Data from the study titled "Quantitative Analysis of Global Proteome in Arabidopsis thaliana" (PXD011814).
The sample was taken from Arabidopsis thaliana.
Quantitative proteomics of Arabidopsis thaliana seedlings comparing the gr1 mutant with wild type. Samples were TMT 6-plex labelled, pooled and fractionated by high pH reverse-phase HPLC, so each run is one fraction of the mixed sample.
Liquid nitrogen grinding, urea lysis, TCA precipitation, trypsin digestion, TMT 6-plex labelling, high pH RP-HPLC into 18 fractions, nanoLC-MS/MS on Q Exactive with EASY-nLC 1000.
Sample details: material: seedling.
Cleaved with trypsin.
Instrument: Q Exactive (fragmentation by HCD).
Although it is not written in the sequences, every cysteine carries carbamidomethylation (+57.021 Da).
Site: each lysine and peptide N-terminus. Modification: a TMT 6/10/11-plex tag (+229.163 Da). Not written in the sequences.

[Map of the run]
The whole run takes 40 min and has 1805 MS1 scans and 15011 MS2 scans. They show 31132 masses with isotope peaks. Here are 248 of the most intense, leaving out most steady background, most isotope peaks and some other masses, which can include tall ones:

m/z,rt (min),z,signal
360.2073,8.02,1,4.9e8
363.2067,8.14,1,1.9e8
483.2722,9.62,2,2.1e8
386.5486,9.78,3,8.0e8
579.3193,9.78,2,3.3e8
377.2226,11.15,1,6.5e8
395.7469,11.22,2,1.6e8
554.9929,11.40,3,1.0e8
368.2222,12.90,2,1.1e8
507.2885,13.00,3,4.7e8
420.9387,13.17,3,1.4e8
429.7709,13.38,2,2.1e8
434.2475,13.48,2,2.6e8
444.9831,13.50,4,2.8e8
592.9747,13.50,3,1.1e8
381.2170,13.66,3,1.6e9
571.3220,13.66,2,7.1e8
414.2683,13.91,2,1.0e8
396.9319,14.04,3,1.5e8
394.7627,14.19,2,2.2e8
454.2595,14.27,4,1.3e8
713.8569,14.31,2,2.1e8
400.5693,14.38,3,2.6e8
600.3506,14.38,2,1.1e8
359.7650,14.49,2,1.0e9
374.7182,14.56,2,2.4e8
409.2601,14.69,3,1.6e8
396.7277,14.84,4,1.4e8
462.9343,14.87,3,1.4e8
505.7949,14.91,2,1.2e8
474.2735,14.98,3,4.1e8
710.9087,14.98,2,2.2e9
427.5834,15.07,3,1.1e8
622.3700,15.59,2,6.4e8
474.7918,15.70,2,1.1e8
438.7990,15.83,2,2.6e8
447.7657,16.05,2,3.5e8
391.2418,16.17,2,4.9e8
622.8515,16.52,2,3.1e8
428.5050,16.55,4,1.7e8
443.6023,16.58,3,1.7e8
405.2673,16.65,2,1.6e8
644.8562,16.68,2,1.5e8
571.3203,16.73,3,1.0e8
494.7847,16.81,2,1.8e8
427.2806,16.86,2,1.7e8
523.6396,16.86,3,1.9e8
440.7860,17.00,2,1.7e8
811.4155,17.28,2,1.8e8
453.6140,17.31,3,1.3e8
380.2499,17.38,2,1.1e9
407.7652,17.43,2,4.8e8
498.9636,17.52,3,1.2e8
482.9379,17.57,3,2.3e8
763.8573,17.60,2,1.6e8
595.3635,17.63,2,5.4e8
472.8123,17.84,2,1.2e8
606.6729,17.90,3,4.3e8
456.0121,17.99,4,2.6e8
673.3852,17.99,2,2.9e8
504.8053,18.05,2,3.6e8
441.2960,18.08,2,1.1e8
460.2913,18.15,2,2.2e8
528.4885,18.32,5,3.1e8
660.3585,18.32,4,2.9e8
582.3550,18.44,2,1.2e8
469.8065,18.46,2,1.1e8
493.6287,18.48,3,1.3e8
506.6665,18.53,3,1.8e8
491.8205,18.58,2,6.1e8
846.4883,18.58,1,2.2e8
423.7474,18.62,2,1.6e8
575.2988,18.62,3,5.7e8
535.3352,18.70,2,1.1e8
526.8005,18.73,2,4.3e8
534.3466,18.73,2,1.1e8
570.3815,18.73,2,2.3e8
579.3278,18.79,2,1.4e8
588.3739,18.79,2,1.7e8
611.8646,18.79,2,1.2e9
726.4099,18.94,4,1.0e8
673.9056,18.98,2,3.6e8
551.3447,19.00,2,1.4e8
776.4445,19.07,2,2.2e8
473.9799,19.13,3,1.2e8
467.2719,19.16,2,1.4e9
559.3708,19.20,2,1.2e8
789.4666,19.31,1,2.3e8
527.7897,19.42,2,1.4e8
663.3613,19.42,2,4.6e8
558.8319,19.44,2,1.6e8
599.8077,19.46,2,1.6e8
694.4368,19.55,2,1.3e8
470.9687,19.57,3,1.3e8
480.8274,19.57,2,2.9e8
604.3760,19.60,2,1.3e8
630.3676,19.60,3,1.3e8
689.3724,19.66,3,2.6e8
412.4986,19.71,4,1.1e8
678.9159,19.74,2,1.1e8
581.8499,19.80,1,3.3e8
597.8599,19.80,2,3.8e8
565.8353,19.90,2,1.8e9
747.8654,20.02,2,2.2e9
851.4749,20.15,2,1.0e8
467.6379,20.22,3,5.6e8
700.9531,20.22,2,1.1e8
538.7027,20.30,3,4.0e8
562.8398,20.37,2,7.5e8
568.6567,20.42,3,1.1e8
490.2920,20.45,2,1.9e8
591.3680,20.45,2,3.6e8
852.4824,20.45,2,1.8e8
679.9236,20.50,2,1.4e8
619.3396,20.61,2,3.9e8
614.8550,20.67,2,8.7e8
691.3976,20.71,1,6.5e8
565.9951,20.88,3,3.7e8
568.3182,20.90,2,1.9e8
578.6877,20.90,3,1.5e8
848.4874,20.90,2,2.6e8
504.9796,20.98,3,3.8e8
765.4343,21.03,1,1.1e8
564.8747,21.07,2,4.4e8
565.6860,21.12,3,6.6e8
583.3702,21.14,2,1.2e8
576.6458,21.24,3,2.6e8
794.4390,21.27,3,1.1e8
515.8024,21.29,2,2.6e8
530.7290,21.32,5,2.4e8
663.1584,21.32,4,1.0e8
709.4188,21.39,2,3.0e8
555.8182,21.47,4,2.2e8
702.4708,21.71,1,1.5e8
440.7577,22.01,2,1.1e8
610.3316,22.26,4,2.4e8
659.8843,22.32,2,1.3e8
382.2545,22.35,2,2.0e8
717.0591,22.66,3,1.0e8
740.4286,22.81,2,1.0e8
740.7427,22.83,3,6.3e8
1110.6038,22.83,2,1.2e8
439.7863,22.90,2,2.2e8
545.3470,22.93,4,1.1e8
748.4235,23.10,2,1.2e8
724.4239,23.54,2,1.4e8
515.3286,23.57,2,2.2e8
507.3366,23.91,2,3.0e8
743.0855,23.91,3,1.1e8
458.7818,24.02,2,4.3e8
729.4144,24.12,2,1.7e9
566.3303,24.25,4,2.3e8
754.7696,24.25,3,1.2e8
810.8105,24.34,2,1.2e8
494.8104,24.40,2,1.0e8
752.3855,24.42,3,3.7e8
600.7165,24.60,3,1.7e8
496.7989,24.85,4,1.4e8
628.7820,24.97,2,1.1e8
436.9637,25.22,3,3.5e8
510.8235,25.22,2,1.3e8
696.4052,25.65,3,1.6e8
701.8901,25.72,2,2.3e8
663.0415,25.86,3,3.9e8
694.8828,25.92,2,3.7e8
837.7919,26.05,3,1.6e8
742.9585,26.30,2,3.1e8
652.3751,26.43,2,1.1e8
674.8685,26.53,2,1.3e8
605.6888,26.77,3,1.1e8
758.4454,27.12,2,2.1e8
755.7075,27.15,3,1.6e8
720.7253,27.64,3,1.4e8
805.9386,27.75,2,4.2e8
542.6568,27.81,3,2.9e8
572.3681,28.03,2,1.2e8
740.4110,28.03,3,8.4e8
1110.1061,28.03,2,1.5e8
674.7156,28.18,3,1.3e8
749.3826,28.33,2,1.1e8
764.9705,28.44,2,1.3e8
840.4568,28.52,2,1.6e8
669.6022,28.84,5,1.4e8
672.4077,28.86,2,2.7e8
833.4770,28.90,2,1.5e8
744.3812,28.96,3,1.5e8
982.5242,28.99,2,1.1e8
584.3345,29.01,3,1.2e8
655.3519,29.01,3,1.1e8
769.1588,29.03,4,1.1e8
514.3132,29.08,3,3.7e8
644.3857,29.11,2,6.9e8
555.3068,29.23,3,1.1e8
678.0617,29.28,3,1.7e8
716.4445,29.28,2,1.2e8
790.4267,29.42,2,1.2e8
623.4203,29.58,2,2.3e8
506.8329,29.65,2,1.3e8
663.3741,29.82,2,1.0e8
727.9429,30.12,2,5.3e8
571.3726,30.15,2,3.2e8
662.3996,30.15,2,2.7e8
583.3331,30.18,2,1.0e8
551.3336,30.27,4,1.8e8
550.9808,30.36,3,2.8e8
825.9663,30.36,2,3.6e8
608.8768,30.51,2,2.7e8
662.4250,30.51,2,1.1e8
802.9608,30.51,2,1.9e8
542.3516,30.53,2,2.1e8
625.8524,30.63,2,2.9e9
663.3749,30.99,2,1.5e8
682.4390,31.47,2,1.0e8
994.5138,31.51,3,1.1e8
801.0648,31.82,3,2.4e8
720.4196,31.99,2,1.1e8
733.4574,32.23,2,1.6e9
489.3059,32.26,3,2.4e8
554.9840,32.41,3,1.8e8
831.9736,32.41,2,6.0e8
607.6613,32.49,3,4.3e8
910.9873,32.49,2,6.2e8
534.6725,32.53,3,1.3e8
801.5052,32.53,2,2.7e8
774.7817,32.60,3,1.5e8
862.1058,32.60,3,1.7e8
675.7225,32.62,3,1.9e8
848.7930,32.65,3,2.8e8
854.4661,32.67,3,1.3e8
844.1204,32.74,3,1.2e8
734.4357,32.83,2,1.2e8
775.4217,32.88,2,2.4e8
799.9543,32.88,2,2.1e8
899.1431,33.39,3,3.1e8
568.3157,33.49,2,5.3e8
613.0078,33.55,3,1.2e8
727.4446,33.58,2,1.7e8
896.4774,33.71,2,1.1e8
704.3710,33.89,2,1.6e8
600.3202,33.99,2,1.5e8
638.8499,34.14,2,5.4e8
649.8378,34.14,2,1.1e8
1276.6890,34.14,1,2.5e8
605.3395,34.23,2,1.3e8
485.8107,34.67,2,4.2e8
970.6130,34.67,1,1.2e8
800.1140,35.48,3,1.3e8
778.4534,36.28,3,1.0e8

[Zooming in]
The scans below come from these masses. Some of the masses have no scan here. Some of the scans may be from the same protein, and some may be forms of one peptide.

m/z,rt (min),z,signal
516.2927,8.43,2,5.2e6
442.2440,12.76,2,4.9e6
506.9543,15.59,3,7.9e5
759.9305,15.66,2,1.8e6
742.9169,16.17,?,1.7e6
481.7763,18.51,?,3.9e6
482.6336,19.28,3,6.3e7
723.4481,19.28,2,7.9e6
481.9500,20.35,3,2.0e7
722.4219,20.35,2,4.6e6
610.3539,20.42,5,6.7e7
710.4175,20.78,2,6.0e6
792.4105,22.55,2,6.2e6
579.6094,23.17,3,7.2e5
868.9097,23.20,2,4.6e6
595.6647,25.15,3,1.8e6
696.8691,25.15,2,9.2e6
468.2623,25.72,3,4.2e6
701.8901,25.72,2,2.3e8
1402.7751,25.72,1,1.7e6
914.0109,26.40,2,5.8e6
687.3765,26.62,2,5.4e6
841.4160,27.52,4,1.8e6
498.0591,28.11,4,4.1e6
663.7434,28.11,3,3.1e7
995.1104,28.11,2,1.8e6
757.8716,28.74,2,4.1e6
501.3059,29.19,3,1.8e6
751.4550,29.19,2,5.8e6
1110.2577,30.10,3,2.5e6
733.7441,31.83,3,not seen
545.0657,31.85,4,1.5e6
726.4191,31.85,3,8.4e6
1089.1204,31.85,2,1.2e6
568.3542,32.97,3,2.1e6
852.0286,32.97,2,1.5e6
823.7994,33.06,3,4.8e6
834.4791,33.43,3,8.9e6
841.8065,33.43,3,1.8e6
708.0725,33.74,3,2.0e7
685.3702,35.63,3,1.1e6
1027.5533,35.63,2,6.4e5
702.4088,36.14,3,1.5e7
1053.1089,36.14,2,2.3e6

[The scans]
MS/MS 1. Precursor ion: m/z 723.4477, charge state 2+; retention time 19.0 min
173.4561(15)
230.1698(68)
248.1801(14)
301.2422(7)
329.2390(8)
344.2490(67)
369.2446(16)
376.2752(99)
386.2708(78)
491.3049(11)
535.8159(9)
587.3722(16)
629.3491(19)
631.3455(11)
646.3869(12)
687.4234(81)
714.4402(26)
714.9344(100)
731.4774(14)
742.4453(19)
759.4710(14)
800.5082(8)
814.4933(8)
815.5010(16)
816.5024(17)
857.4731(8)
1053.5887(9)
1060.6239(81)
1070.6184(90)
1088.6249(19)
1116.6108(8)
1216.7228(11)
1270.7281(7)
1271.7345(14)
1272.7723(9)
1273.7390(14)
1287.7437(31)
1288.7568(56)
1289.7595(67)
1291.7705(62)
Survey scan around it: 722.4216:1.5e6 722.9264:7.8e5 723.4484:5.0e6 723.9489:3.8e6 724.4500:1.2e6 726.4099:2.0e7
Assigned peaks:
376.2752 → y1+
491.3049 → y2+
687.4234 → y4+
800.5082 → y5+
1060.6239 → y7+
386.2708 → b1+
646.3869 → b3+
759.4710 → b4+
1070.6184 → b7+
535.8159 → b7++
742.4453 → b4-NH3+
1053.5887 → b7-NH3+
731.4774 → a4+
714.4402 → p-H2O++
714.9344 → p-NH3++
230.1698 → tag ion
Sequence: RPYIPVDK, 98%

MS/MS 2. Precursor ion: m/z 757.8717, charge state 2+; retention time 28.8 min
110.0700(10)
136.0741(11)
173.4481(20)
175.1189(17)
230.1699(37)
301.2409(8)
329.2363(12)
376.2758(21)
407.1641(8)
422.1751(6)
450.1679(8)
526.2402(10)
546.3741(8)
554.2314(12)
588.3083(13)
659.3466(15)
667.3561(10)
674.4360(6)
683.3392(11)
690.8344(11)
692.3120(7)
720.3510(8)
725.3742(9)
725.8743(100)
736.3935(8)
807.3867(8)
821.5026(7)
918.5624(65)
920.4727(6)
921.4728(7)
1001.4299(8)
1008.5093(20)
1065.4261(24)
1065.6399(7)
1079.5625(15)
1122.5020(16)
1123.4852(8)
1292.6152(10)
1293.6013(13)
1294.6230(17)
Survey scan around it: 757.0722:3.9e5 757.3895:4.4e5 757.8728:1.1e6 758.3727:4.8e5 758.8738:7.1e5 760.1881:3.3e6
Assigned peaks:
175.1189 → y1+
329.2363 → b1+
720.3510 → b4+
807.3867 → b5+
920.4727 → b6+
1122.5020 → y9-CH4SO+
301.2409 → a1+
725.8743 → p-CH4SO++
230.1699 → tag ion
Sequence: VMMESLM(+15.99)CLR, 90%

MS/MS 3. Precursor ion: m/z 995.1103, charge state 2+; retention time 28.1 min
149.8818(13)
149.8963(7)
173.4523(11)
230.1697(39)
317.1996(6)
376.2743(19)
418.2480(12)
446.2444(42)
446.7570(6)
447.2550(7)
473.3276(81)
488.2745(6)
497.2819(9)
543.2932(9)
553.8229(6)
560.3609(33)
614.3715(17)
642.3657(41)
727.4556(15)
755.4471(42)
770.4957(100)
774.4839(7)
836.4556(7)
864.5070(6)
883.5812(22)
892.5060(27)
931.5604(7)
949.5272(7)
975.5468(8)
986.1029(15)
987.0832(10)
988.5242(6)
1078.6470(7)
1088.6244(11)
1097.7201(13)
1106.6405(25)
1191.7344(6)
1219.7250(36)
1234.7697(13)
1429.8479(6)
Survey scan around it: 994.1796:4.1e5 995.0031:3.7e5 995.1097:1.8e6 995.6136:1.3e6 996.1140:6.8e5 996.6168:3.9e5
Assigned peaks:
376.2743 → y1+
473.3276 → y2+
560.3609 → y3+
770.4957 → y5+
883.5812 → y6+
1097.7201 → y8+
1234.7697 → y9+
317.1996 → b1+
446.2444 → b2+
543.2932 → b3+
642.3657 → b4+
755.4471 → b5+
892.5060 → b6+
497.2819 → b7++
1106.6405 → b8+
553.8229 → b8++
1219.7250 → b9+
1429.8479 → b11+
975.5468 → b7-H2O+
488.2745 → b7-H2O++
1088.6244 → b8-H2O+
418.2480 → a2+
614.3715 → a4+
727.4556 → a5+
864.5070 → a6+
1078.6470 → a8+
1191.7344 → a9+
986.1029 → p-H2O++
230.1697 → tag ion
Sequence: SEPVIHTLLPLSPK, 99%

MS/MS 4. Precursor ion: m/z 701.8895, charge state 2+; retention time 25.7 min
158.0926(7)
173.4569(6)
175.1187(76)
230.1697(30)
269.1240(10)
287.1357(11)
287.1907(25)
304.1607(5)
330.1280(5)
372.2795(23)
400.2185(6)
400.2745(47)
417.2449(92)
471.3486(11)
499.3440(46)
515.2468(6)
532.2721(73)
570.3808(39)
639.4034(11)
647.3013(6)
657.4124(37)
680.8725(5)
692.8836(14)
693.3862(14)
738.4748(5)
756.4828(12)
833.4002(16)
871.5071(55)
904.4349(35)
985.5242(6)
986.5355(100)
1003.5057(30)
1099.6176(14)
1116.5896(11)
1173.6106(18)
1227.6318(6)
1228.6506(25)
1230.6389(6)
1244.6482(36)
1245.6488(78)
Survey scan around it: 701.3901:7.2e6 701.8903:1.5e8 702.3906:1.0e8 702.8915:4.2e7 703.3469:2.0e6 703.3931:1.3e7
Assigned peaks:
175.1187 → y1+
304.1607 → y2+
417.2449 → y3+
532.2721 → y4+
647.3013 → y5+
833.4002 → y7+
904.4349 → y8+
1003.5057 → y9+
1116.5896 → y10+
287.1907 → b1+
400.2745 → b2+
499.3440 → b3+
570.3808 → b4+
657.4124 → b5+
756.4828 → b6+
871.5071 → b7+
986.5355 → b8+
1099.6176 → b9+
1228.6506 → b10+
158.0926 → y1-NH3+
287.1357 → y2-NH3+
400.2185 → y3-NH3+
515.2468 → y4-NH3+
639.4034 → b5-H2O+
738.4748 → b6-H2O+
372.2795 → a2+
471.3486 → a3+
692.8836 → p-H2O++
330.1280 → int(VDD)
230.1697 → tag ion
693.3862 → p-H2O++ 13C
Sequence: GLVASVDDLER, 99%

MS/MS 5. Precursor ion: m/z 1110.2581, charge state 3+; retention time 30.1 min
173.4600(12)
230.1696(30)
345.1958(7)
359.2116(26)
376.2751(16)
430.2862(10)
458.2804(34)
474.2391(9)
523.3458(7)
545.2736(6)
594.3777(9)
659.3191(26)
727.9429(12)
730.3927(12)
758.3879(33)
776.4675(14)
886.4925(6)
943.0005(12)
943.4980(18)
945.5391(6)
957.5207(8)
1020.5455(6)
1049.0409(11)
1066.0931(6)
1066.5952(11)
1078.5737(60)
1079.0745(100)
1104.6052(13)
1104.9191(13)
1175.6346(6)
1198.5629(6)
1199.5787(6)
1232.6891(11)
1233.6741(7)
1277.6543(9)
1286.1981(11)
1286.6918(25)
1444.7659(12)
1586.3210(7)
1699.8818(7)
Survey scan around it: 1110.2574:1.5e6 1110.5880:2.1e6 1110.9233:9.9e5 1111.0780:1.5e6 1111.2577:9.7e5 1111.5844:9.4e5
Assigned peaks:
376.2751 → y1+
776.4675 → y5+
1020.5455 → y7+
1232.6891 → y9+
1444.7659 → y11+
1066.0931 → y15++
1286.1981 → y19++
345.1958 → b1+
474.2391 → b2+
545.2736 → b3+
659.3191 → b4+
758.3879 → b5+
1198.5629 → b9+
943.0005 → b13++
1049.0409 → b15++
730.3927 → a5+
230.1696 → tag ion
943.4980 → b13++ 13C
1066.5952 → y15++ 13C
1286.6918 → y19++ 13C
Sequence: DEANVPEVDLESKPDLVEDLGTEK, 90%

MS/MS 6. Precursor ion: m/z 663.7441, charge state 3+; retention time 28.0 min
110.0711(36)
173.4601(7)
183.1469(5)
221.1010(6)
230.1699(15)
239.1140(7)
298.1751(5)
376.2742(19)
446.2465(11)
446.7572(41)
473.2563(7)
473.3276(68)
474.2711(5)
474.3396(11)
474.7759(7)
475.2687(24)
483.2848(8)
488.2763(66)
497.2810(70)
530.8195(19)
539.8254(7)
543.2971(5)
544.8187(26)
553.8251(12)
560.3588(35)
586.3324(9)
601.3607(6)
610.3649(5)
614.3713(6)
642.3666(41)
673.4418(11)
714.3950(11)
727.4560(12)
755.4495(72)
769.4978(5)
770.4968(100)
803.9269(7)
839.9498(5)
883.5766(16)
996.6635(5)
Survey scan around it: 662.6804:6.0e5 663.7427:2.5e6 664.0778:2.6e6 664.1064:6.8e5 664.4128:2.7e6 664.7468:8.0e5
The same neutral mass as scan 3, in a different charge state and at about the same time. Recurring here: that scan's b5+, b7++, b8++, y1+, y2+, y3+, y5+ and y6+.
Assigned peaks:
376.2742 → y1+
473.3276 → y2+
560.3588 → y3+
673.4418 → y4+
770.4968 → y5+
883.5766 → y6+
996.6635 → y7+
446.2465 → b2+
543.2971 → b3+
642.3666 → b4+
755.4495 → b5+
446.7572 → b6++
497.2810 → b7++
553.8251 → b8++
610.3649 → b9++
488.2763 → b7-H2O++
544.8187 → b8-H2O++
601.3607 → b9-H2O++
614.3713 → a4+
727.4560 → a5+
221.1010 → int(HT-H2O)
239.1140 → int(HT)
298.1751 → int(PLS)
110.0711 → imm. H
230.1699 → tag ion
Sequence: SEPVIHTLLPLSPK, 99%

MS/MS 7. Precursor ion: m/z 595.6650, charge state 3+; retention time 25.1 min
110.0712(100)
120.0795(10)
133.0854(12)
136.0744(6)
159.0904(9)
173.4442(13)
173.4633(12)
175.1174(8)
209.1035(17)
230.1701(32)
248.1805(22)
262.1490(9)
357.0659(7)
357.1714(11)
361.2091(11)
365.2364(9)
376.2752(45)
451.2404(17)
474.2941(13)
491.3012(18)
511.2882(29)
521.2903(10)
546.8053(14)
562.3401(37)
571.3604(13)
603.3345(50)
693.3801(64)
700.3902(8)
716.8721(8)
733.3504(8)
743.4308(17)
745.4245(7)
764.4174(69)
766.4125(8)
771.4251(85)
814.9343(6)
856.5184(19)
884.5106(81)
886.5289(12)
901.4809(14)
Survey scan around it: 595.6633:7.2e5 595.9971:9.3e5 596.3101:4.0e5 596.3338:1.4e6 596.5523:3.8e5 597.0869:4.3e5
Assigned peaks:
376.2752 → y1+
491.3012 → y2+
562.3401 → y3+
693.3801 → y4+
764.4174 → y5+
901.4809 → y6+
451.2404 → y6++
361.2091 → b1+
474.2941 → b2+
603.3345 → b3+
700.3902 → b4+
771.4251 → b5+
884.5106 → b6+
511.2882 → b7++
546.8053 → b8++
743.4308 → a5+
856.5184 → a6+
209.1035 → int(HA)
110.0712 → imm. H
230.1701 → tag ion
Sequence: MIEPAIHAMADK, 99%

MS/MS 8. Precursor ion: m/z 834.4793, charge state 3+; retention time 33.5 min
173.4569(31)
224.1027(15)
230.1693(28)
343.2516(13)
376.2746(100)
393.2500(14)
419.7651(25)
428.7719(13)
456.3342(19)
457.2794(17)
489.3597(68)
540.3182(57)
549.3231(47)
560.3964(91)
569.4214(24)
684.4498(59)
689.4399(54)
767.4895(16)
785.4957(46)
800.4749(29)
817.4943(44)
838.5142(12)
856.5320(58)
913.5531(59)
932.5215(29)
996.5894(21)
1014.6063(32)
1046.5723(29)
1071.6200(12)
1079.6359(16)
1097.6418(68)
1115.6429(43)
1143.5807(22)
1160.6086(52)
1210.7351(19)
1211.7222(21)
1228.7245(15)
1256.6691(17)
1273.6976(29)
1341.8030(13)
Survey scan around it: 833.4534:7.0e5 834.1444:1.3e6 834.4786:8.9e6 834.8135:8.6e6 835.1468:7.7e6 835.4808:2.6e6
Assigned peaks:
376.2746 → y1+
489.3597 → y2+
560.3964 → y3+
689.4399 → y4+
817.4943 → y5+
932.5215 → y6+
1046.5723 → y7+
1160.6086 → y8+
1273.6976 → y9+
343.2516 → b1+
456.3342 → b2+
569.4214 → b3+
684.4498 → b4+
785.4957 → b5+
856.5320 → b6+
913.5531 → b7+
1014.6063 → b8+
1115.6429 → b9+
1228.7245 → b10+
1341.8030 → b11+
800.4749 → y5-NH3+
1143.5807 → y8-NH3+
1256.6691 → y9-NH3+
767.4895 → b5-H2O+
838.5142 → b6-H2O+
996.5894 → b8-H2O+
1097.6418 → b9-H2O+
1210.7351 → b10-H2O+
230.1693 → tag ion
Sequence: LLLDTAGTTILNNDQEALK, 99%

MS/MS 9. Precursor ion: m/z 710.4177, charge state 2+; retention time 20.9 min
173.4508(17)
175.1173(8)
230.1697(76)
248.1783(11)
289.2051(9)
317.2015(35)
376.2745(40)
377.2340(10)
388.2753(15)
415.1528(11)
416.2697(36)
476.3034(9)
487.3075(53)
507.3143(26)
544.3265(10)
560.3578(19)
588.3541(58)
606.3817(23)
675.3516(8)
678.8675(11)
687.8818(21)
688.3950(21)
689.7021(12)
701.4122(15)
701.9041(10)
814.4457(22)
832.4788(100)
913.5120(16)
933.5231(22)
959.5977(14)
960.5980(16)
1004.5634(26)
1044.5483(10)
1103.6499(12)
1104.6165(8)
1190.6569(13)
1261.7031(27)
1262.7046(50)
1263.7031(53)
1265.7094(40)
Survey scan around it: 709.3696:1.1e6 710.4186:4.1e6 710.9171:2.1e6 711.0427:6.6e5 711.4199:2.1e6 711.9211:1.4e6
Assigned peaks:
376.2745 → y1+
507.3143 → y2+
606.3817 → y3+
832.4788 → y5+
933.5231 → y6+
1004.5634 → y7+
317.2015 → b1+
416.2697 → b2+
487.3075 → b3+
588.3541 → b4+
814.4457 → b6+
913.5120 → b7+
1044.5483 → b8+
289.2051 → a1+
388.2753 → a2+
560.3578 → a4+
701.4122 → p-H2O++
701.9041 → p-NH3++
230.1697 → tag ion
Sequence: SVATPEVMK, 99%

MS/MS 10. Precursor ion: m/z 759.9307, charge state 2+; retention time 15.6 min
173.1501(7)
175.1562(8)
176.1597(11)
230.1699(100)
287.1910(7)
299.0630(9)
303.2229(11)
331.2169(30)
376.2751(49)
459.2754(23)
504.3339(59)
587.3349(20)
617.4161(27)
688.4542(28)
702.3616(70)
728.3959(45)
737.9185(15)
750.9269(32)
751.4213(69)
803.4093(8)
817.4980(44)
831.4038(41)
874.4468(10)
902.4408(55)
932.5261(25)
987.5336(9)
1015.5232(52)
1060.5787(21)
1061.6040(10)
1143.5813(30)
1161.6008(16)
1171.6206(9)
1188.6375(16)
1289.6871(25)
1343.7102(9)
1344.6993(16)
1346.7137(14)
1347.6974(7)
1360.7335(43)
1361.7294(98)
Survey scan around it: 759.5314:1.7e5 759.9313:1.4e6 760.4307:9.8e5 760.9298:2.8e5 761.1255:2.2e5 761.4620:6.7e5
Assigned peaks:
376.2751 → y1+
504.3339 → y2+
617.4161 → y3+
688.4542 → y4+
817.4980 → y5+
932.5261 → y6+
1060.5787 → y7+
1188.6375 → y8+
331.2169 → b1+
459.2754 → b2+
587.3349 → b3+
702.3616 → b4+
831.4038 → b5+
902.4408 → b6+
1015.5232 → b7+
1143.5813 → b8+
1171.6206 → y8-NH3+
303.2229 → a1+
803.4093 → a5+
874.4468 → a6+
987.5336 → a7+
750.9269 → p-H2O++
751.4213 → p-NH3++
230.1699 → tag ion
Sequence: TQQDEAIQK, 99%

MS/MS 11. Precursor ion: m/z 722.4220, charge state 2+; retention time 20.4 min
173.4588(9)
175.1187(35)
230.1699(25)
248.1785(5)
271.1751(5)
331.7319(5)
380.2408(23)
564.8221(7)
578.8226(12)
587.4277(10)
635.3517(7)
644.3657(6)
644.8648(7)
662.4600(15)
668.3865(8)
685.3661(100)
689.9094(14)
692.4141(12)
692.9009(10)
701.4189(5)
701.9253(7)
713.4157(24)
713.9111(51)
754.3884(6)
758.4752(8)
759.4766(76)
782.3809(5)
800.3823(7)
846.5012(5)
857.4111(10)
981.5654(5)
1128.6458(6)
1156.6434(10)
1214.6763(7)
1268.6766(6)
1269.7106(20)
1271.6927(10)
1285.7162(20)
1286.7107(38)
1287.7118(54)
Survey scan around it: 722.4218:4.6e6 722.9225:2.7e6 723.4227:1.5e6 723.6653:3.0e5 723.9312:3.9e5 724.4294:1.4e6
Assigned peaks:
175.1187 → y1+
685.3661 → y5+
800.3823 → y6+
857.4111 → y7+
587.4277 → b1+
759.4766 → b3+
846.5012 → b4+
1156.6434 → b6+
578.8226 → b6++
1269.7106 → b7+
271.1751 → y2-NH3+
782.3809 → y6-H2O+
1128.6458 → a6+
713.4157 → p-H2O++
713.9111 → p-NH3++
230.1699 → tag ion
Sequence: KGN(+0.98)SYFLR, 99%

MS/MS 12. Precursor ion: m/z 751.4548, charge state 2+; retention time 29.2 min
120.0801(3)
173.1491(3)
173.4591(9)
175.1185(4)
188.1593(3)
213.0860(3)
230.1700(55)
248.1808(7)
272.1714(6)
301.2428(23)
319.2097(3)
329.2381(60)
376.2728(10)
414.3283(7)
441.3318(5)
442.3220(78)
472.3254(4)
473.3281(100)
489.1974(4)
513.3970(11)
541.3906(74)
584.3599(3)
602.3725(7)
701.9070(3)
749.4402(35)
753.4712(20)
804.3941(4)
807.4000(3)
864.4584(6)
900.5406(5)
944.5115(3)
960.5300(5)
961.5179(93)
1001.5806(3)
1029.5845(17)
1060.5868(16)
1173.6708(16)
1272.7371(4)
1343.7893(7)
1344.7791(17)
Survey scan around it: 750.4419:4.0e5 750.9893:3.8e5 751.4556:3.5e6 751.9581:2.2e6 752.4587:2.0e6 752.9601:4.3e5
Assigned peaks:
376.2728 → y1+
473.3281 → y2+
602.3725 → y3+
749.4402 → y4+
864.4584 → y5+
961.5179 → y6+
1060.5868 → y7+
1173.6708 → y8+
329.2381 → b1+
442.3220 → b2+
541.3906 → b3+
753.4712 → b5+
900.5406 → b6+
1029.5845 → b7+
584.3599 → y3-H2O+
301.2428 → a1+
414.3283 → a2+
513.3970 → a3+
1001.5806 → a7+
213.0860 → int(PD)
489.1974 → int(PDFE)
120.0801 → imm. F
230.1700 → tag ion
Sequence: VIVPDFEPK, 99%

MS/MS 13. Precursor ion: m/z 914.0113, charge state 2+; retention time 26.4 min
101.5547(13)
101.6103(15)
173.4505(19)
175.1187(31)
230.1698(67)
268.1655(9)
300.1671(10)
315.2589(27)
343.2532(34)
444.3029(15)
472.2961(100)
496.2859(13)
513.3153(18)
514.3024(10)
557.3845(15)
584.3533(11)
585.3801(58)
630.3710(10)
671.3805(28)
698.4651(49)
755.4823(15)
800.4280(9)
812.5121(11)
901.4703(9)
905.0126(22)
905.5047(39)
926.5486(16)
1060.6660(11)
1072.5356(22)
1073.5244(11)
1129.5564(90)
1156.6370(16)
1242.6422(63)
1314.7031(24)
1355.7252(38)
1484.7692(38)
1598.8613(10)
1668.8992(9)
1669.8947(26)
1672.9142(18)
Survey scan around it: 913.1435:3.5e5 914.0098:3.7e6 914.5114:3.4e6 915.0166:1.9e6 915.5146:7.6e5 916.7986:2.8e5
Assigned peaks:
175.1187 → y1+
513.3153 → y5+
584.3533 → y6+
671.3805 → y7+
800.4280 → y8+
901.4703 → y9+
1072.5356 → y11+
1129.5564 → y12+
1242.6422 → y13+
1355.7252 → y14+
1484.7692 → y15+
343.2532 → b1+
472.2961 → b2+
585.3801 → b3+
698.4651 → b4+
755.4823 → b5+
812.5121 → b6+
926.5486 → b7+
1156.6370 → b9+
1314.7031 → b11+
300.1671 → y3-NH3+
496.2859 → y5-NH3+
315.2589 → a1+
444.3029 → a2+
557.3845 → a3+
905.0126 → p-H2O++
905.5047 → p-NH3++
268.1655 → int(APV)
230.1698 → tag ion
Sequence: LEILGGNTESAPVAAR, 99%

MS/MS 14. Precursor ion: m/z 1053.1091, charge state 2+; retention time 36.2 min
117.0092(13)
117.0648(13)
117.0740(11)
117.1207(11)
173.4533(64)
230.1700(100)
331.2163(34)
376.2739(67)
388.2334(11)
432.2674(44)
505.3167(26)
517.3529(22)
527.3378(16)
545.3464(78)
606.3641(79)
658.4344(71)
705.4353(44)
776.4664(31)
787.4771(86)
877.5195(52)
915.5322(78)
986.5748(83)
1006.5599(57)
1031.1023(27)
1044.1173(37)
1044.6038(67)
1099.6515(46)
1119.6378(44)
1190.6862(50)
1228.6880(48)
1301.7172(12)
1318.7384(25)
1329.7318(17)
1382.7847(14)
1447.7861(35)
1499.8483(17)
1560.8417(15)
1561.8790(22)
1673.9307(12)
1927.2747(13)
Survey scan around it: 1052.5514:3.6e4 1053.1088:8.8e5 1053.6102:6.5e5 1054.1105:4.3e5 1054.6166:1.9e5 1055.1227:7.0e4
Assigned peaks:
376.2739 → y1+
505.3167 → y2+
606.3641 → y3+
705.4353 → y4+
776.4664 → y5+
877.5195 → y6+
1006.5599 → y7+
1119.6378 → y8+
1190.6862 → y9+
1318.7384 → y10+
1447.7861 → y11+
1560.8417 → y12+
1673.9307 → y13+
331.2163 → b1+
432.2674 → b2+
545.3464 → b3+
658.4344 → b4+
787.4771 → b5+
915.5322 → b6+
986.5748 → b7+
1099.6515 → b8+
1228.6880 → b9+
1329.7318 → b10+
1499.8483 → b12+
1301.7172 → y10-NH3+
527.3378 → b3-H2O+
1382.7847 → b11-H2O+
517.3529 → a3+
1044.1173 → p-H2O++
1044.6038 → p-NH3++
230.1700 → tag ion
Sequence: TTLLEQALETAVTEK, 99%

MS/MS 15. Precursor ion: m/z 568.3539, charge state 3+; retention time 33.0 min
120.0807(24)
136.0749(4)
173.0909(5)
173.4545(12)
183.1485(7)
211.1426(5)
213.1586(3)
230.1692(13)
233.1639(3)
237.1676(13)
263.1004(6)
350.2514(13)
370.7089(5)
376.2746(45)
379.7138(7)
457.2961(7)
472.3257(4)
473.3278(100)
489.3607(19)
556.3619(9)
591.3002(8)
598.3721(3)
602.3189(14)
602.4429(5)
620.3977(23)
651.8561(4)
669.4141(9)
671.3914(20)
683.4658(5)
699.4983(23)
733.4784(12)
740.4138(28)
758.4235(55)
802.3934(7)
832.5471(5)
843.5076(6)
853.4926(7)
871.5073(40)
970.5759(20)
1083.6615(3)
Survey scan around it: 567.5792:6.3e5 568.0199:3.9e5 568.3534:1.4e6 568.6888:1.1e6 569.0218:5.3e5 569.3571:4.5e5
Assigned peaks:
376.2746 → y1+
473.3278 → y2+
237.1676 → y2++
620.3977 → y3+
733.4784 → y4+
832.5471 → y5+
457.2961 → b3+
556.3619 → b4+
671.3914 → b5+
758.4235 → b6+
871.5073 → b7+
970.5759 → b8+
1083.6615 → b9+
740.4138 → b6-H2O+
853.4926 → b7-H2O+
843.5076 → a7+
213.1586 → int(IV)
120.0807 → imm. F
230.1692 → tag ion
Sequence: AVGVN(+0.98)SIVLFPK, 99%

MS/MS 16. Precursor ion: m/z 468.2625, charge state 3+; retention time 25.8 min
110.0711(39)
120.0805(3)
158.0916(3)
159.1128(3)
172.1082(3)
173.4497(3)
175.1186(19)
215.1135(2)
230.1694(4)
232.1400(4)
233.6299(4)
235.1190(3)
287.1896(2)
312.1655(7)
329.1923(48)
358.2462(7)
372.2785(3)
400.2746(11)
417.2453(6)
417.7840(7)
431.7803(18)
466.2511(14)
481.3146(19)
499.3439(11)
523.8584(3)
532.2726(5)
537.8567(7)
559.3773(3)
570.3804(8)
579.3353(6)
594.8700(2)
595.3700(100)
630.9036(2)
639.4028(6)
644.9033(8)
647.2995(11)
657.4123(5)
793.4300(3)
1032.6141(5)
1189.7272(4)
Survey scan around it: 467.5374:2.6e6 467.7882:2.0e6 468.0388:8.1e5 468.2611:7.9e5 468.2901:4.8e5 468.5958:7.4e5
The same neutral mass as scan 4, at another charge and at about the same time. The peaks in common include scan 4's b2+, b3+, b4+, b5+, y1+, y3+, y4+ and y5+.
Assigned peaks:
175.1186 → y1+
417.2453 → y3+
532.2726 → y4+
647.2995 → y5+
287.1896 → b1+
400.2746 → b2+
499.3439 → b3+
570.3804 → b4+
657.4123 → b5+
158.0916 → y1-NH3+
639.4028 → b5-H2O+
372.2785 → a2+
230.1694 → tag ion
Sequence: GLVASVDDLER, 99%
Probably co-isolated: KQFVIDVLHPGR [z=4] - y2+ 232.1400, y3+ 329.1923, y4+ 466.2511, y5+ 579.3353, y7+ 793.4300, b6+ 1189.7272

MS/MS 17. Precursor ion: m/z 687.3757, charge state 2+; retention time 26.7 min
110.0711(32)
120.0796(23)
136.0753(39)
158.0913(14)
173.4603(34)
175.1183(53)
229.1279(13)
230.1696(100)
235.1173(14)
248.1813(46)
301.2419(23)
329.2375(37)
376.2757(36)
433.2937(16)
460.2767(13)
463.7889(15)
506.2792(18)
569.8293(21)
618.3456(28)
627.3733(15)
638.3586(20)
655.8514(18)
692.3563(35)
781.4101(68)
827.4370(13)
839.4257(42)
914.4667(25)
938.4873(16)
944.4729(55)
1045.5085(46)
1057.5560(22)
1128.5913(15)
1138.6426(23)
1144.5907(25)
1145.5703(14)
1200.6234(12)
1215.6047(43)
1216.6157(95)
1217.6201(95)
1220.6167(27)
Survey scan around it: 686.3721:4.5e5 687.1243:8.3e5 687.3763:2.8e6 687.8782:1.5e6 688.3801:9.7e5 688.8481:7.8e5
Assigned peaks:
175.1183 → y1+
827.4370 → y7+
914.4667 → y8+
1045.5085 → y9+
329.2375 → b1+
460.2767 → b2+
618.3456 → b4+
781.4101 → b5+
944.4729 → b6+
1057.5560 → b7+
1128.5913 → b8+
158.0913 → y1-NH3+
229.1279 → y2-NH3+
301.2419 → a1+
136.0753 → imm. Y
230.1696 → tag ion
Sequence: VMSAYYLAAR, 99%

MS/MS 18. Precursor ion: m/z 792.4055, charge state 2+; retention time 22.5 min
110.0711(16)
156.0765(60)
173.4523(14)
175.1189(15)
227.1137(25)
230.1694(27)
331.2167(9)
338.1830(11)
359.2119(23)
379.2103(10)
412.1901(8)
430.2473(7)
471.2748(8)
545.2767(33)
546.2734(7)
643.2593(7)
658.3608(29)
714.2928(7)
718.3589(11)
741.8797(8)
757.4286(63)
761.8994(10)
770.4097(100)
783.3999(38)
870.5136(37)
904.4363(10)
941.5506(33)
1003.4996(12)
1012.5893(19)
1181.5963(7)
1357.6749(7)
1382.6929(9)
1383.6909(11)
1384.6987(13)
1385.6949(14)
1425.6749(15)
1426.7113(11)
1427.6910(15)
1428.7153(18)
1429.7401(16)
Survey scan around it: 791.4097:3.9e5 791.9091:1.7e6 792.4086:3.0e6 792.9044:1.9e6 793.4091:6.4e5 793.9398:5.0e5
Assigned peaks:
156.0765 → y1+
227.1137 → y2+
412.1901 → y4+
643.2593 → y6+
714.2928 → y7+
359.2119 → b1+
430.2473 → b2+
545.2767 → b3+
658.3608 → b4+
757.4286 → b5+
870.5136 → b6+
941.5506 → b7+
1012.5893 → b8+
1428.7153 → b12+
331.2167 → a1+
783.3999 → p-H2O++
110.0711 → imm. H
230.1694 → tag ion
Sequence: EADIVIAACGQAH, 99%

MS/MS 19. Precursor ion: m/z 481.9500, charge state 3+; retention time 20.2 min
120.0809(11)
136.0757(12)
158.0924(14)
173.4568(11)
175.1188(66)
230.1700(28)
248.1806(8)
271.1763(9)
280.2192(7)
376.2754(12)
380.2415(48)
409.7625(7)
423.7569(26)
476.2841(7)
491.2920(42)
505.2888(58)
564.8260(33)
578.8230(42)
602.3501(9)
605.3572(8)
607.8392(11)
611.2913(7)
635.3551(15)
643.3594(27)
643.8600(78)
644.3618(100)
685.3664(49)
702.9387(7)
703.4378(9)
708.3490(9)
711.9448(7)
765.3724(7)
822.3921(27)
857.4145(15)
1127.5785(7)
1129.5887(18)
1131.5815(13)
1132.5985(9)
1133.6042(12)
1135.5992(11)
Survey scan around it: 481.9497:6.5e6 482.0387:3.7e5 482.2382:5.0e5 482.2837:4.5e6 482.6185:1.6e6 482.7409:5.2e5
The same neutral mass as scan 11, at another charge and at about the same time. Recurring here: that scan's b6++, y1+, y5+ and y7+.
Assigned peaks:
175.1188 → y1+
685.3664 → y5+
857.4145 → y7+
380.2415 → b3++
423.7569 → b4++
505.2888 → b5++
578.8230 → b6++
158.0924 → y1-NH3+
271.1763 → y2-NH3+
120.0809 → imm. F
136.0757 → imm. Y
230.1700 → tag ion
Sequence: KGN(+0.98)SYFLR, 98%

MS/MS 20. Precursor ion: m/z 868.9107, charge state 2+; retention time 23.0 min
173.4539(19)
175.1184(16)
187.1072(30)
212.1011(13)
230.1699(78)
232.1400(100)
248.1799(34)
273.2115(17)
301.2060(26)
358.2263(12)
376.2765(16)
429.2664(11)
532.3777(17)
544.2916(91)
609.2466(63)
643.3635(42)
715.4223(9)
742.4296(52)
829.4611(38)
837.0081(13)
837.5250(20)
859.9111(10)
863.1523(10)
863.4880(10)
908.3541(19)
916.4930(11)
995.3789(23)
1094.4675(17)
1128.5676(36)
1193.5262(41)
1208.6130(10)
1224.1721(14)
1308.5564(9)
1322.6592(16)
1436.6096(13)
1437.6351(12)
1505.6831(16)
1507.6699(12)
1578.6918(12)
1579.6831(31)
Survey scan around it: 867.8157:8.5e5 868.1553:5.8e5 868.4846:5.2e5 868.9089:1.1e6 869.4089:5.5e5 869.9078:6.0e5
Assigned peaks:
175.1184 → y1+
232.1400 → y2+
609.2466 → y5+
908.3541 → y8+
995.3789 → y9+
1094.4675 → y10+
1193.5262 → y11+
1308.5564 → y12+
1436.6096 → y14+
301.2060 → b1+
358.2263 → b2+
429.2664 → b3+
544.2916 → b4+
643.3635 → b5+
742.4296 → b6+
829.4611 → b7+
1128.5676 → b10+
1505.6831 → b13+
273.2115 → a1+
859.9111 → p-H2O++
187.1072 → int(VS)
230.1699 → tag ion
Sequence: AGADVVSPSDMMDGR, 99%

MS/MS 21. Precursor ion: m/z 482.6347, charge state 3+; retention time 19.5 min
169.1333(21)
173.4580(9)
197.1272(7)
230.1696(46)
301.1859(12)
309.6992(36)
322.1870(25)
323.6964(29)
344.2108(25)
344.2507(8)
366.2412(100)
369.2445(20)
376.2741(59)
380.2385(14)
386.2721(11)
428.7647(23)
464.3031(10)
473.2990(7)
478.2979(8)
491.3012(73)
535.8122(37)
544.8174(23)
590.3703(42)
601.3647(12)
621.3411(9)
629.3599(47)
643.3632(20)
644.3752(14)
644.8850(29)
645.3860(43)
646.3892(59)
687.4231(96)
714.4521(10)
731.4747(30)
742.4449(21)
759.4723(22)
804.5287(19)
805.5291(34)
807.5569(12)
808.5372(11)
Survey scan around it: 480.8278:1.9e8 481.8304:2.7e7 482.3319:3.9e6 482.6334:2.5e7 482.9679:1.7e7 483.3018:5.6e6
The same neutral mass as scan 1, in a different charge state and at about the same time. Recurring here: that scan's b1+, b3+, b4+, b7++, y1+, y2+ and y4+.
Assigned peaks:
376.2741 → y1+
491.3012 → y2+
590.3703 → y3+
687.4231 → y4+
344.2108 → y4++
386.2721 → b1+
646.3892 → b3+
323.6964 → b3++
759.4723 → b4+
380.2385 → b4++
428.7647 → b5++
478.2979 → b6++
535.8122 → b7++
629.3599 → b3-NH3+
742.4449 → b4-NH3+
731.4747 → a4+
169.1333 → int(PV-CO)
197.1272 → int(PV)
230.1696 → tag ion
Sequence: RPYIPVDK, 99%

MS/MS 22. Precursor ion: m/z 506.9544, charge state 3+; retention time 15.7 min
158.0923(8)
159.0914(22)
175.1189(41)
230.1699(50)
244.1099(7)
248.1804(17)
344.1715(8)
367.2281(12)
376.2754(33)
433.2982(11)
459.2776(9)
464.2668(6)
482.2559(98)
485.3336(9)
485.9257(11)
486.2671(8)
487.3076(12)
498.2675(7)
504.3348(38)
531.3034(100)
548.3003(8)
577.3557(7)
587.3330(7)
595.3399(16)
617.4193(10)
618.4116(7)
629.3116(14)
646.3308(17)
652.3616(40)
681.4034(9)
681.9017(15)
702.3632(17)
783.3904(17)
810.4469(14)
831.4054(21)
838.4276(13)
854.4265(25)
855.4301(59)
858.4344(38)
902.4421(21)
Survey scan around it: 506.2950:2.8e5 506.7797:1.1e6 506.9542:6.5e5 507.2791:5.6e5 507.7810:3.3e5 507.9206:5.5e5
Same neutral mass as scan 10, at another charge and at about the same time. Recurring here: scan 10's b2+, b3+, b4+, b5+, b6+, y1+, y2+ and y3+.
Assigned peaks:
376.2754 → y1+
504.3348 → y2+
617.4193 → y3+
459.2776 → b2+
587.3330 → b3+
702.3632 → b4+
831.4054 → b5+
902.4421 → b6+
487.3076 → y2-NH3+
230.1699 → tag ion
Sequence: TQQDEAIQK, 99%

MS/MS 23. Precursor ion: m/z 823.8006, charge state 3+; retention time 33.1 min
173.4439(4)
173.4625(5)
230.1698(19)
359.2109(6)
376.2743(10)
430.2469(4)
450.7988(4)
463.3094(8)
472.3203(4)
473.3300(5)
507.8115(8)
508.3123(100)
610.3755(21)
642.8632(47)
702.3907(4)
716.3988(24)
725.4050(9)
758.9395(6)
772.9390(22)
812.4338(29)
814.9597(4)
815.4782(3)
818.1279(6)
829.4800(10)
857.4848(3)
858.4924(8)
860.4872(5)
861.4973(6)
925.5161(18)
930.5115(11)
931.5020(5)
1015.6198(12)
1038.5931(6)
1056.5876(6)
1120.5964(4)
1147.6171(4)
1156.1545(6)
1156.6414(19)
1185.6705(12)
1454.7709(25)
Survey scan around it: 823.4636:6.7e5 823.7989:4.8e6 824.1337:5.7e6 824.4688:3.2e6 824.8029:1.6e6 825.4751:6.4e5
Assigned peaks:
376.2743 → y1+
463.3094 → y2+
610.3755 → y3+
725.4050 → y4+
812.4338 → y5+
925.5161 → y6+
1038.5931 → y7+
1185.6705 → y8+
1454.7709 → y11+
359.2109 → b1+
430.2469 → b2+
450.7988 → b4++
1015.6198 → b5+
508.3123 → b5++
642.8632 → b8++
716.3988 → b9++
772.9390 → b10++
829.4800 → b11++
930.5115 → b13++
818.1279 → p-NH3+++
230.1698 → tag ion
Sequence: EALKDPGDFLLSDFSK, 99%

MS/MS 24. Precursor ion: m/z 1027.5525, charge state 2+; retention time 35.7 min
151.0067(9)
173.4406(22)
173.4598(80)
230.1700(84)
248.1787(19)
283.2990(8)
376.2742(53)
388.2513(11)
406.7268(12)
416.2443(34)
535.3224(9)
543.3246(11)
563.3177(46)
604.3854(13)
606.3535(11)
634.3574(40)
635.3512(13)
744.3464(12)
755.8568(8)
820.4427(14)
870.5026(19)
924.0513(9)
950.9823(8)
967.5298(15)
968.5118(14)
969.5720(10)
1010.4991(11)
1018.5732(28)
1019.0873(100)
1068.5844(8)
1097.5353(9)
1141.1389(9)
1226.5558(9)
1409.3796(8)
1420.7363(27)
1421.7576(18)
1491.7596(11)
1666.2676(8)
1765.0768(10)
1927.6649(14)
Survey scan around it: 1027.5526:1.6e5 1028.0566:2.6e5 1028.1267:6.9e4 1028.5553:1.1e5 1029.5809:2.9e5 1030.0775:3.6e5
Assigned peaks:
376.2742 → y1+
604.3854 → y3+
967.5298 → y6+
1420.7363 → y10+
1491.7596 → y11+
416.2443 → b1+
563.3177 → b2+
634.3574 → b3+
388.2513 → a1+
535.3224 → a2+
606.3535 → a3+
230.1700 → tag ion
Sequence: WFAPLNEFSELDK, 99%

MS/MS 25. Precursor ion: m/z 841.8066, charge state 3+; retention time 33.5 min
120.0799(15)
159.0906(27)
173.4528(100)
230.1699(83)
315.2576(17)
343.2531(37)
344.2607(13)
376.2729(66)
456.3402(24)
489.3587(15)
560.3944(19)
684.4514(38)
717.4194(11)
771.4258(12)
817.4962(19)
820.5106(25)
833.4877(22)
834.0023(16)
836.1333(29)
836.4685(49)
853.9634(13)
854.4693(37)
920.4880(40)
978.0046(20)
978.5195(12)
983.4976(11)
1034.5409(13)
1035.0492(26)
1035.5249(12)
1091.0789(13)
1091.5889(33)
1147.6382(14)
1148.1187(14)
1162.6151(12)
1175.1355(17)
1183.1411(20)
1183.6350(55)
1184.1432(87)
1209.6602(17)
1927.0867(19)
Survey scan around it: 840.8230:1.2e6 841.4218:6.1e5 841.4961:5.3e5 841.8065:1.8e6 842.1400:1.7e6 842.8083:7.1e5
Assigned peaks:
376.2729 → y1+
489.3587 → y2+
560.3944 → y3+
817.4962 → y5+
920.4880 → y15++
978.0046 → y16++
1034.5409 → y17++
1091.0789 → y18++
343.2531 → b1+
456.3402 → b2+
684.4514 → b4+
315.2576 → a1+
836.1333 → p-NH3+++
230.1699 → tag ion
836.4685 → p-NH3+++ 13C
1035.0492 → y17++ 13C
Sequence: LLLDTAGTTILNNDQEALK with a sodium ion in place of a proton (+21.982 Da); the site is not settled, 40% / anything else, 60%

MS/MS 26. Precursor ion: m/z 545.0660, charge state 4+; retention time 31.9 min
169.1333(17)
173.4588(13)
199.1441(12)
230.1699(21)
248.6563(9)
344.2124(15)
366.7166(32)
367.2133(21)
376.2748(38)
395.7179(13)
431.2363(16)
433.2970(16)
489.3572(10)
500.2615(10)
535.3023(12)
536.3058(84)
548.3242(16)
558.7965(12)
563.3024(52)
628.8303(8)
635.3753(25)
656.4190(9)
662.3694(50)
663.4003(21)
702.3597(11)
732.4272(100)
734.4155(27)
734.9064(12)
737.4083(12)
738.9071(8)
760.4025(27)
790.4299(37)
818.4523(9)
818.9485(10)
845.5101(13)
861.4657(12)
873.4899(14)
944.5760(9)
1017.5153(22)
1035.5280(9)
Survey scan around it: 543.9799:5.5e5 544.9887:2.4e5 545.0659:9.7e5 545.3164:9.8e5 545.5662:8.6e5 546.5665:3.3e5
Assigned peaks:
376.2748 → y1+
536.3058 → y2+
635.3753 → y3+
732.4272 → y4+
366.7166 → y4++
845.5101 → y5+
944.5760 → y6+
563.3024 → b3+
662.3694 → b4+
790.4299 → b6+
861.4657 → b7+
1035.5280 → b9+
1017.5153 → b9-H2O+
535.3023 → a3+
199.1441 → int(VV)
230.1699 → tag ion
Sequence: FGEVAGASSVVVLPVCK, 99%

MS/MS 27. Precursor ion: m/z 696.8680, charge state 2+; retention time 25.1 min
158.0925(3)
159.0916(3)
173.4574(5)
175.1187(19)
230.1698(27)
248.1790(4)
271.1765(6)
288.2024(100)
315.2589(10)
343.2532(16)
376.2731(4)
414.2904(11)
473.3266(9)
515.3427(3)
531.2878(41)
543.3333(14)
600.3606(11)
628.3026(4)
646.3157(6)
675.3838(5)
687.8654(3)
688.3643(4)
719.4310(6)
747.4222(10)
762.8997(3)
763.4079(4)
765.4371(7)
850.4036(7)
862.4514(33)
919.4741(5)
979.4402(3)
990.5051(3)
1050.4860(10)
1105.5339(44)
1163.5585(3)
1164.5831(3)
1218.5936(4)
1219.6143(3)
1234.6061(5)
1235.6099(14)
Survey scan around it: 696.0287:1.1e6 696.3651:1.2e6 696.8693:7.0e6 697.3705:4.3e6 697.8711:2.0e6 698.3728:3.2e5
Assigned peaks:
175.1187 → y1+
288.2024 → y2+
531.2878 → y5+
646.3157 → y6+
850.4036 → y8+
979.4402 → y9+
1050.4860 → y10+
343.2532 → b1+
414.2904 → b2+
543.3333 → b3+
600.3606 → b4+
747.4222 → b5+
862.4514 → b6+
919.4741 → b7+
990.5051 → b8+
1105.5339 → b9+
158.0925 → y1-NH3+
271.1765 → y2-NH3+
628.3026 → y6-H2O+
315.2589 → a1+
515.3427 → a3+
719.4310 → a5+
687.8654 → p-H2O++
230.1698 → tag ion
688.3643 → p-H2O++ 13C
Sequence: LAEGFN(+0.98)GADLR, 99%

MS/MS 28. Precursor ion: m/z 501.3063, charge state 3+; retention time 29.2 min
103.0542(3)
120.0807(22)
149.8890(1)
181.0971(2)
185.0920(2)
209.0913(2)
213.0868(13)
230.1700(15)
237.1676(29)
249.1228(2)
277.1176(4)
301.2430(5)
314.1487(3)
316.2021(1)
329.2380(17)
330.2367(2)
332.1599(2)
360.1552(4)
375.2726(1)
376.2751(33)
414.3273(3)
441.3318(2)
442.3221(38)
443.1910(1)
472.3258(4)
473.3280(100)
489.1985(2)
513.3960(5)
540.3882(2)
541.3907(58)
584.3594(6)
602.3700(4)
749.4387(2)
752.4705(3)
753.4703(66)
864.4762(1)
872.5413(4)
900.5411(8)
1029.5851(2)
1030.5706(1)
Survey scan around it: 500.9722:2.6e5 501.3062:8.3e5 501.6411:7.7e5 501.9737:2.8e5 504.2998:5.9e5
Same neutral mass as scan 12, in a different charge state and at about the same time. Recurring here: scan 12's b3+, b5+, b6+, b7+, y1+, y2+, y3+ and y4+.
Assigned peaks:
376.2751 → y1+
473.3280 → y2+
237.1676 → y2++
602.3700 → y3+
749.4387 → y4+
329.2380 → b1+
442.3221 → b2+
541.3907 → b3+
753.4703 → b5+
900.5411 → b6+
1029.5851 → b7+
584.3594 → y3-H2O+
301.2430 → a1+
414.3273 → a2+
513.3960 → a3+
872.5413 → a6+
185.0920 → int(PD-CO)
213.0868 → int(PD)
249.1228 → int(FE-CO)
277.1176 → int(FE)
360.1552 → int(PDF)
489.1985 → int(PDFE)
120.0807 → imm. F
230.1700 → tag ion
Sequence: VIVPDFEPK, 99%

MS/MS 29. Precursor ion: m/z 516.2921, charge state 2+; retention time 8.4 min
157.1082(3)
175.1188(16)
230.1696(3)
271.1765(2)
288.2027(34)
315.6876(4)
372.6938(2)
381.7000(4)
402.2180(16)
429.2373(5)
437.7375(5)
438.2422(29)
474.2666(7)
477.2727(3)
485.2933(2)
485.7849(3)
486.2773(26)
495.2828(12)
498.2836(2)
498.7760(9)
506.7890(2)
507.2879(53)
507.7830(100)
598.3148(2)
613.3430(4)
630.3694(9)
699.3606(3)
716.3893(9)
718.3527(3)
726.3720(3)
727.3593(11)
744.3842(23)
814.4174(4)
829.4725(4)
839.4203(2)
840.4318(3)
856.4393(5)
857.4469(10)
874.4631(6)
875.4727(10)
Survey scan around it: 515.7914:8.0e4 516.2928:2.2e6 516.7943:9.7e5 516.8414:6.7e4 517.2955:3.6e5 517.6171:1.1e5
Assigned peaks:
175.1188 → y1+
288.2027 → y2+
474.2666 → y4+
630.3694 → y5+
315.6876 → y5++
402.2180 → b2+
744.3842 → b5+
372.6938 → b5++
429.2373 → b6++
157.1082 → y1-H2O+
271.1765 → y2-NH3+
613.3430 → y5-NH3+
598.3148 → b4-NH3+
726.3720 → b5-H2O+
727.3593 → b5-NH3+
716.3893 → a5+
507.2879 → p-H2O++
507.7830 → p-NH3++
230.1696 → tag ion
Sequence: GDRGELR, 95%

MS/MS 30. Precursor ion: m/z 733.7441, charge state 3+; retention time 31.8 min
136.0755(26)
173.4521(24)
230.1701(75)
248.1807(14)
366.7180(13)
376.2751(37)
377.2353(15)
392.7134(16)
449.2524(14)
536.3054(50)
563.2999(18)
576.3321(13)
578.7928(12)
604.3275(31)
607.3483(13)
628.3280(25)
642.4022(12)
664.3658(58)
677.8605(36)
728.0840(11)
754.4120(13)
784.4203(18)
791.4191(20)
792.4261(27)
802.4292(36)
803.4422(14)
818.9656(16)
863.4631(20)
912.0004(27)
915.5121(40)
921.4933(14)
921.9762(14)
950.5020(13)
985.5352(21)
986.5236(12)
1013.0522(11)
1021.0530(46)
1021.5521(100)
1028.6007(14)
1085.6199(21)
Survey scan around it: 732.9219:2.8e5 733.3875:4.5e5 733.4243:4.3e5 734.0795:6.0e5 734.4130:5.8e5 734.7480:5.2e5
Assigned peaks: -
Sequence: unassigned

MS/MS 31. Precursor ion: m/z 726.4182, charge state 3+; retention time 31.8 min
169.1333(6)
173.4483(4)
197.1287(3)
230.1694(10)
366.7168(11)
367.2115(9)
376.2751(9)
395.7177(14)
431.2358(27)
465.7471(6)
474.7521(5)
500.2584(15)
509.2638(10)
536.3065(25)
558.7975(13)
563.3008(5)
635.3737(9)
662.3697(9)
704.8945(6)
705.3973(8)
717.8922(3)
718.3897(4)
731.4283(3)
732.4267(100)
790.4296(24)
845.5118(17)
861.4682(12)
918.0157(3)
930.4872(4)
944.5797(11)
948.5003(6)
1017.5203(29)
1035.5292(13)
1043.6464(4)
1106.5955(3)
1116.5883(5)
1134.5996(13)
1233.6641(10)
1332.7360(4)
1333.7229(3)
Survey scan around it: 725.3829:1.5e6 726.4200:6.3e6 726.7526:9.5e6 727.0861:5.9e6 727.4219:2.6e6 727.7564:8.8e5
Same neutral mass as scan 26, in a different charge state and at about the same time. Shared peaks include scan 26's b9+, y1+, y2+, y3+, y4+, y4++, y5+ and y6+.
Assigned peaks:
376.2751 → y1+
536.3065 → y2+
635.3737 → y3+
732.4267 → y4+
366.7168 → y4++
845.5118 → y5+
944.5797 → y6+
1043.6464 → y7+
563.3008 → b3+
662.3697 → b4+
790.4296 → b6+
861.4682 → b7+
948.5003 → b8+
1035.5292 → b9+
1134.5996 → b10+
1233.6641 → b11+
1332.7360 → b12+
930.4872 → b8-H2O+
1017.5203 → b9-H2O+
1116.5883 → b10-H2O+
1106.5955 → a10+
169.1333 → int(PV-CO)
197.1287 → int(PV)
230.1694 → tag ion
Sequence: FGEVAGASSVVVLPVCK, 99%

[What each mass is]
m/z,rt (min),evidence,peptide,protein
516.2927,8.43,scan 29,GDRGELR,PAP6
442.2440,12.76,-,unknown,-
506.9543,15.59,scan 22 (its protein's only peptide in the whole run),TQQDEAIQK,5FCL (rests on one peptide)
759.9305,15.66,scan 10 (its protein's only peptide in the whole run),TQQDEAIQK,5FCL (rests on one peptide)
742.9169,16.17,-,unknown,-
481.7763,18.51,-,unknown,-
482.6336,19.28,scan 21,RPYIPVDK,ATPC1
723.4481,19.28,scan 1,RPYIPVDK,ATPC1
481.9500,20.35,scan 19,KGN(+0.98)SYFLR,ATPC1
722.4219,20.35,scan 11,KGN(+0.98)SYFLR,ATPC1
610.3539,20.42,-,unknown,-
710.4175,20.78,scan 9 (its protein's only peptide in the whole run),SVATPEVMK,BGLC1 (rests on one peptide)
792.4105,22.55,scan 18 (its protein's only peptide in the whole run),EADIVIAACGQAH,FOLD2 (rests on one peptide)
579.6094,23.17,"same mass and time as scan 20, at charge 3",AGADVVSPSDMMDGR,HEMB1
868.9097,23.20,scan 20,AGADVVSPSDMMDGR,HEMB1
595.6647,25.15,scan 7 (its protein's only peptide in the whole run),MIEPAIHAMADK,TRX2 (rests on one peptide)
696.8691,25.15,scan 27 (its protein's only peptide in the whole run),LAEGFN(+0.98)GADLR,RPT4A (rests on one peptide)
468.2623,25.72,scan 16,GLVASVDDLER,PAP6
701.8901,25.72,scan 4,GLVASVDDLER,PAP6
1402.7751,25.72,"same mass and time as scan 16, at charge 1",GLVASVDDLER,PAP6
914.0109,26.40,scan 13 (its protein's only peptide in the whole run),LEILGGNTESAPVAAR,ALY3 (rests on one peptide)
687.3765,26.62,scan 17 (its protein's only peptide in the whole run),VMSAYYLAAR,At5g13980 (rests on one peptide)
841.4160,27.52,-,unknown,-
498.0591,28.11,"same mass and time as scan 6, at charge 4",SEPVIHTLLPLSPK,ATPC1
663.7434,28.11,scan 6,SEPVIHTLLPLSPK,ATPC1
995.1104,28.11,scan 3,SEPVIHTLLPLSPK,ATPC1
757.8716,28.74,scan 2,VMMESLM(+15.99)CLR,HEMB1
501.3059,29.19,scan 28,VIVPDFEPK,UBA2
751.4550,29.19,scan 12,VIVPDFEPK,UBA2
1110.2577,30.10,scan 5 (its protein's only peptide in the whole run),DEANVPEVDLESKPDLVEDLGTEK,SUFE1 (rests on one peptide)
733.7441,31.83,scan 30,unknown,-
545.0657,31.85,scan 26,FGEVAGASSVVVLPVCK,RAF1.1
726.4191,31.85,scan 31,FGEVAGASSVVVLPVCK,RAF1.1
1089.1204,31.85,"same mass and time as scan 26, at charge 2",FGEVAGASSVVVLPVCK,RAF1.1
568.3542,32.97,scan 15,AVGVN(+0.98)SIVLFPK,HEMB1
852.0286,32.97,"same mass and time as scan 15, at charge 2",AVGVN(+0.98)SIVLFPK,HEMB1
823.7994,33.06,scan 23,EALKDPGDFLLSDFSK,UBA2
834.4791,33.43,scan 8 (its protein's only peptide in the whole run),LLLDTAGTTILNNDQEALK,Initiation factor 4F subunit (DUF1350) (Q9M236) (rests on one peptide)
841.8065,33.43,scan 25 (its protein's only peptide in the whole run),"LLLDTAGTTILNNDQEALK plus a sodium ion in place of a proton (+21.982 Da), site not determined (only a guess)","Initiation factor 4F subunit (DUF1350) (Q9M236), if the peptide is right (rests on one peptide)"
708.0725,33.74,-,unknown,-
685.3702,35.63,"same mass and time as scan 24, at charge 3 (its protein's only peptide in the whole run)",WFAPLNEFSELDK,TGG4 (rests on one peptide)
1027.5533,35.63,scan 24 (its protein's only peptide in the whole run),WFAPLNEFSELDK,TGG4 (rests on one peptide)
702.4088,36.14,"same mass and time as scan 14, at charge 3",TTLLEQALETAVTEK,RAF1.1
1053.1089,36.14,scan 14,TTLLEQALETAVTEK,RAF1.1

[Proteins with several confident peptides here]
- Scans 1, 3, 6, 11, 19 and 21: 3 peptides of ATP synthase gamma chain 1, chloroplastic (ATPC1, Q01908). These scans cover residues 172-187 and 232-245 of its 373 residues.
- Scans 2, 15 and 20: 3 peptides of Delta-aminolevulinic acid dehydratase 1, chloroplastic (HEMB1, Q9SFH9). These scans cover residues 170-181, 260-274 and 397-406 of its 430 residues.
- Scans 4, 16 and 29: 2 peptides of Plastid-lipid-associated protein 6, chloroplastic (PAP6, Q9LW57). These scans cover residues 101-111 and 273-279 of its 284 residues.
- Scans 12, 23 and 28: 2 peptides of Ubiquitin-activating enzyme E1 2 (UBA2, P92974). These scans cover residues 331-346 and 819-827 of its 1077 residues.
- Scans 14, 26 and 31: 2 peptides of Rubisco accumulation factor 1.1, chloroplastic (RAF1.1, Q9LKR8). These scans cover residues 231-245 and 280-296 of its 434 residues.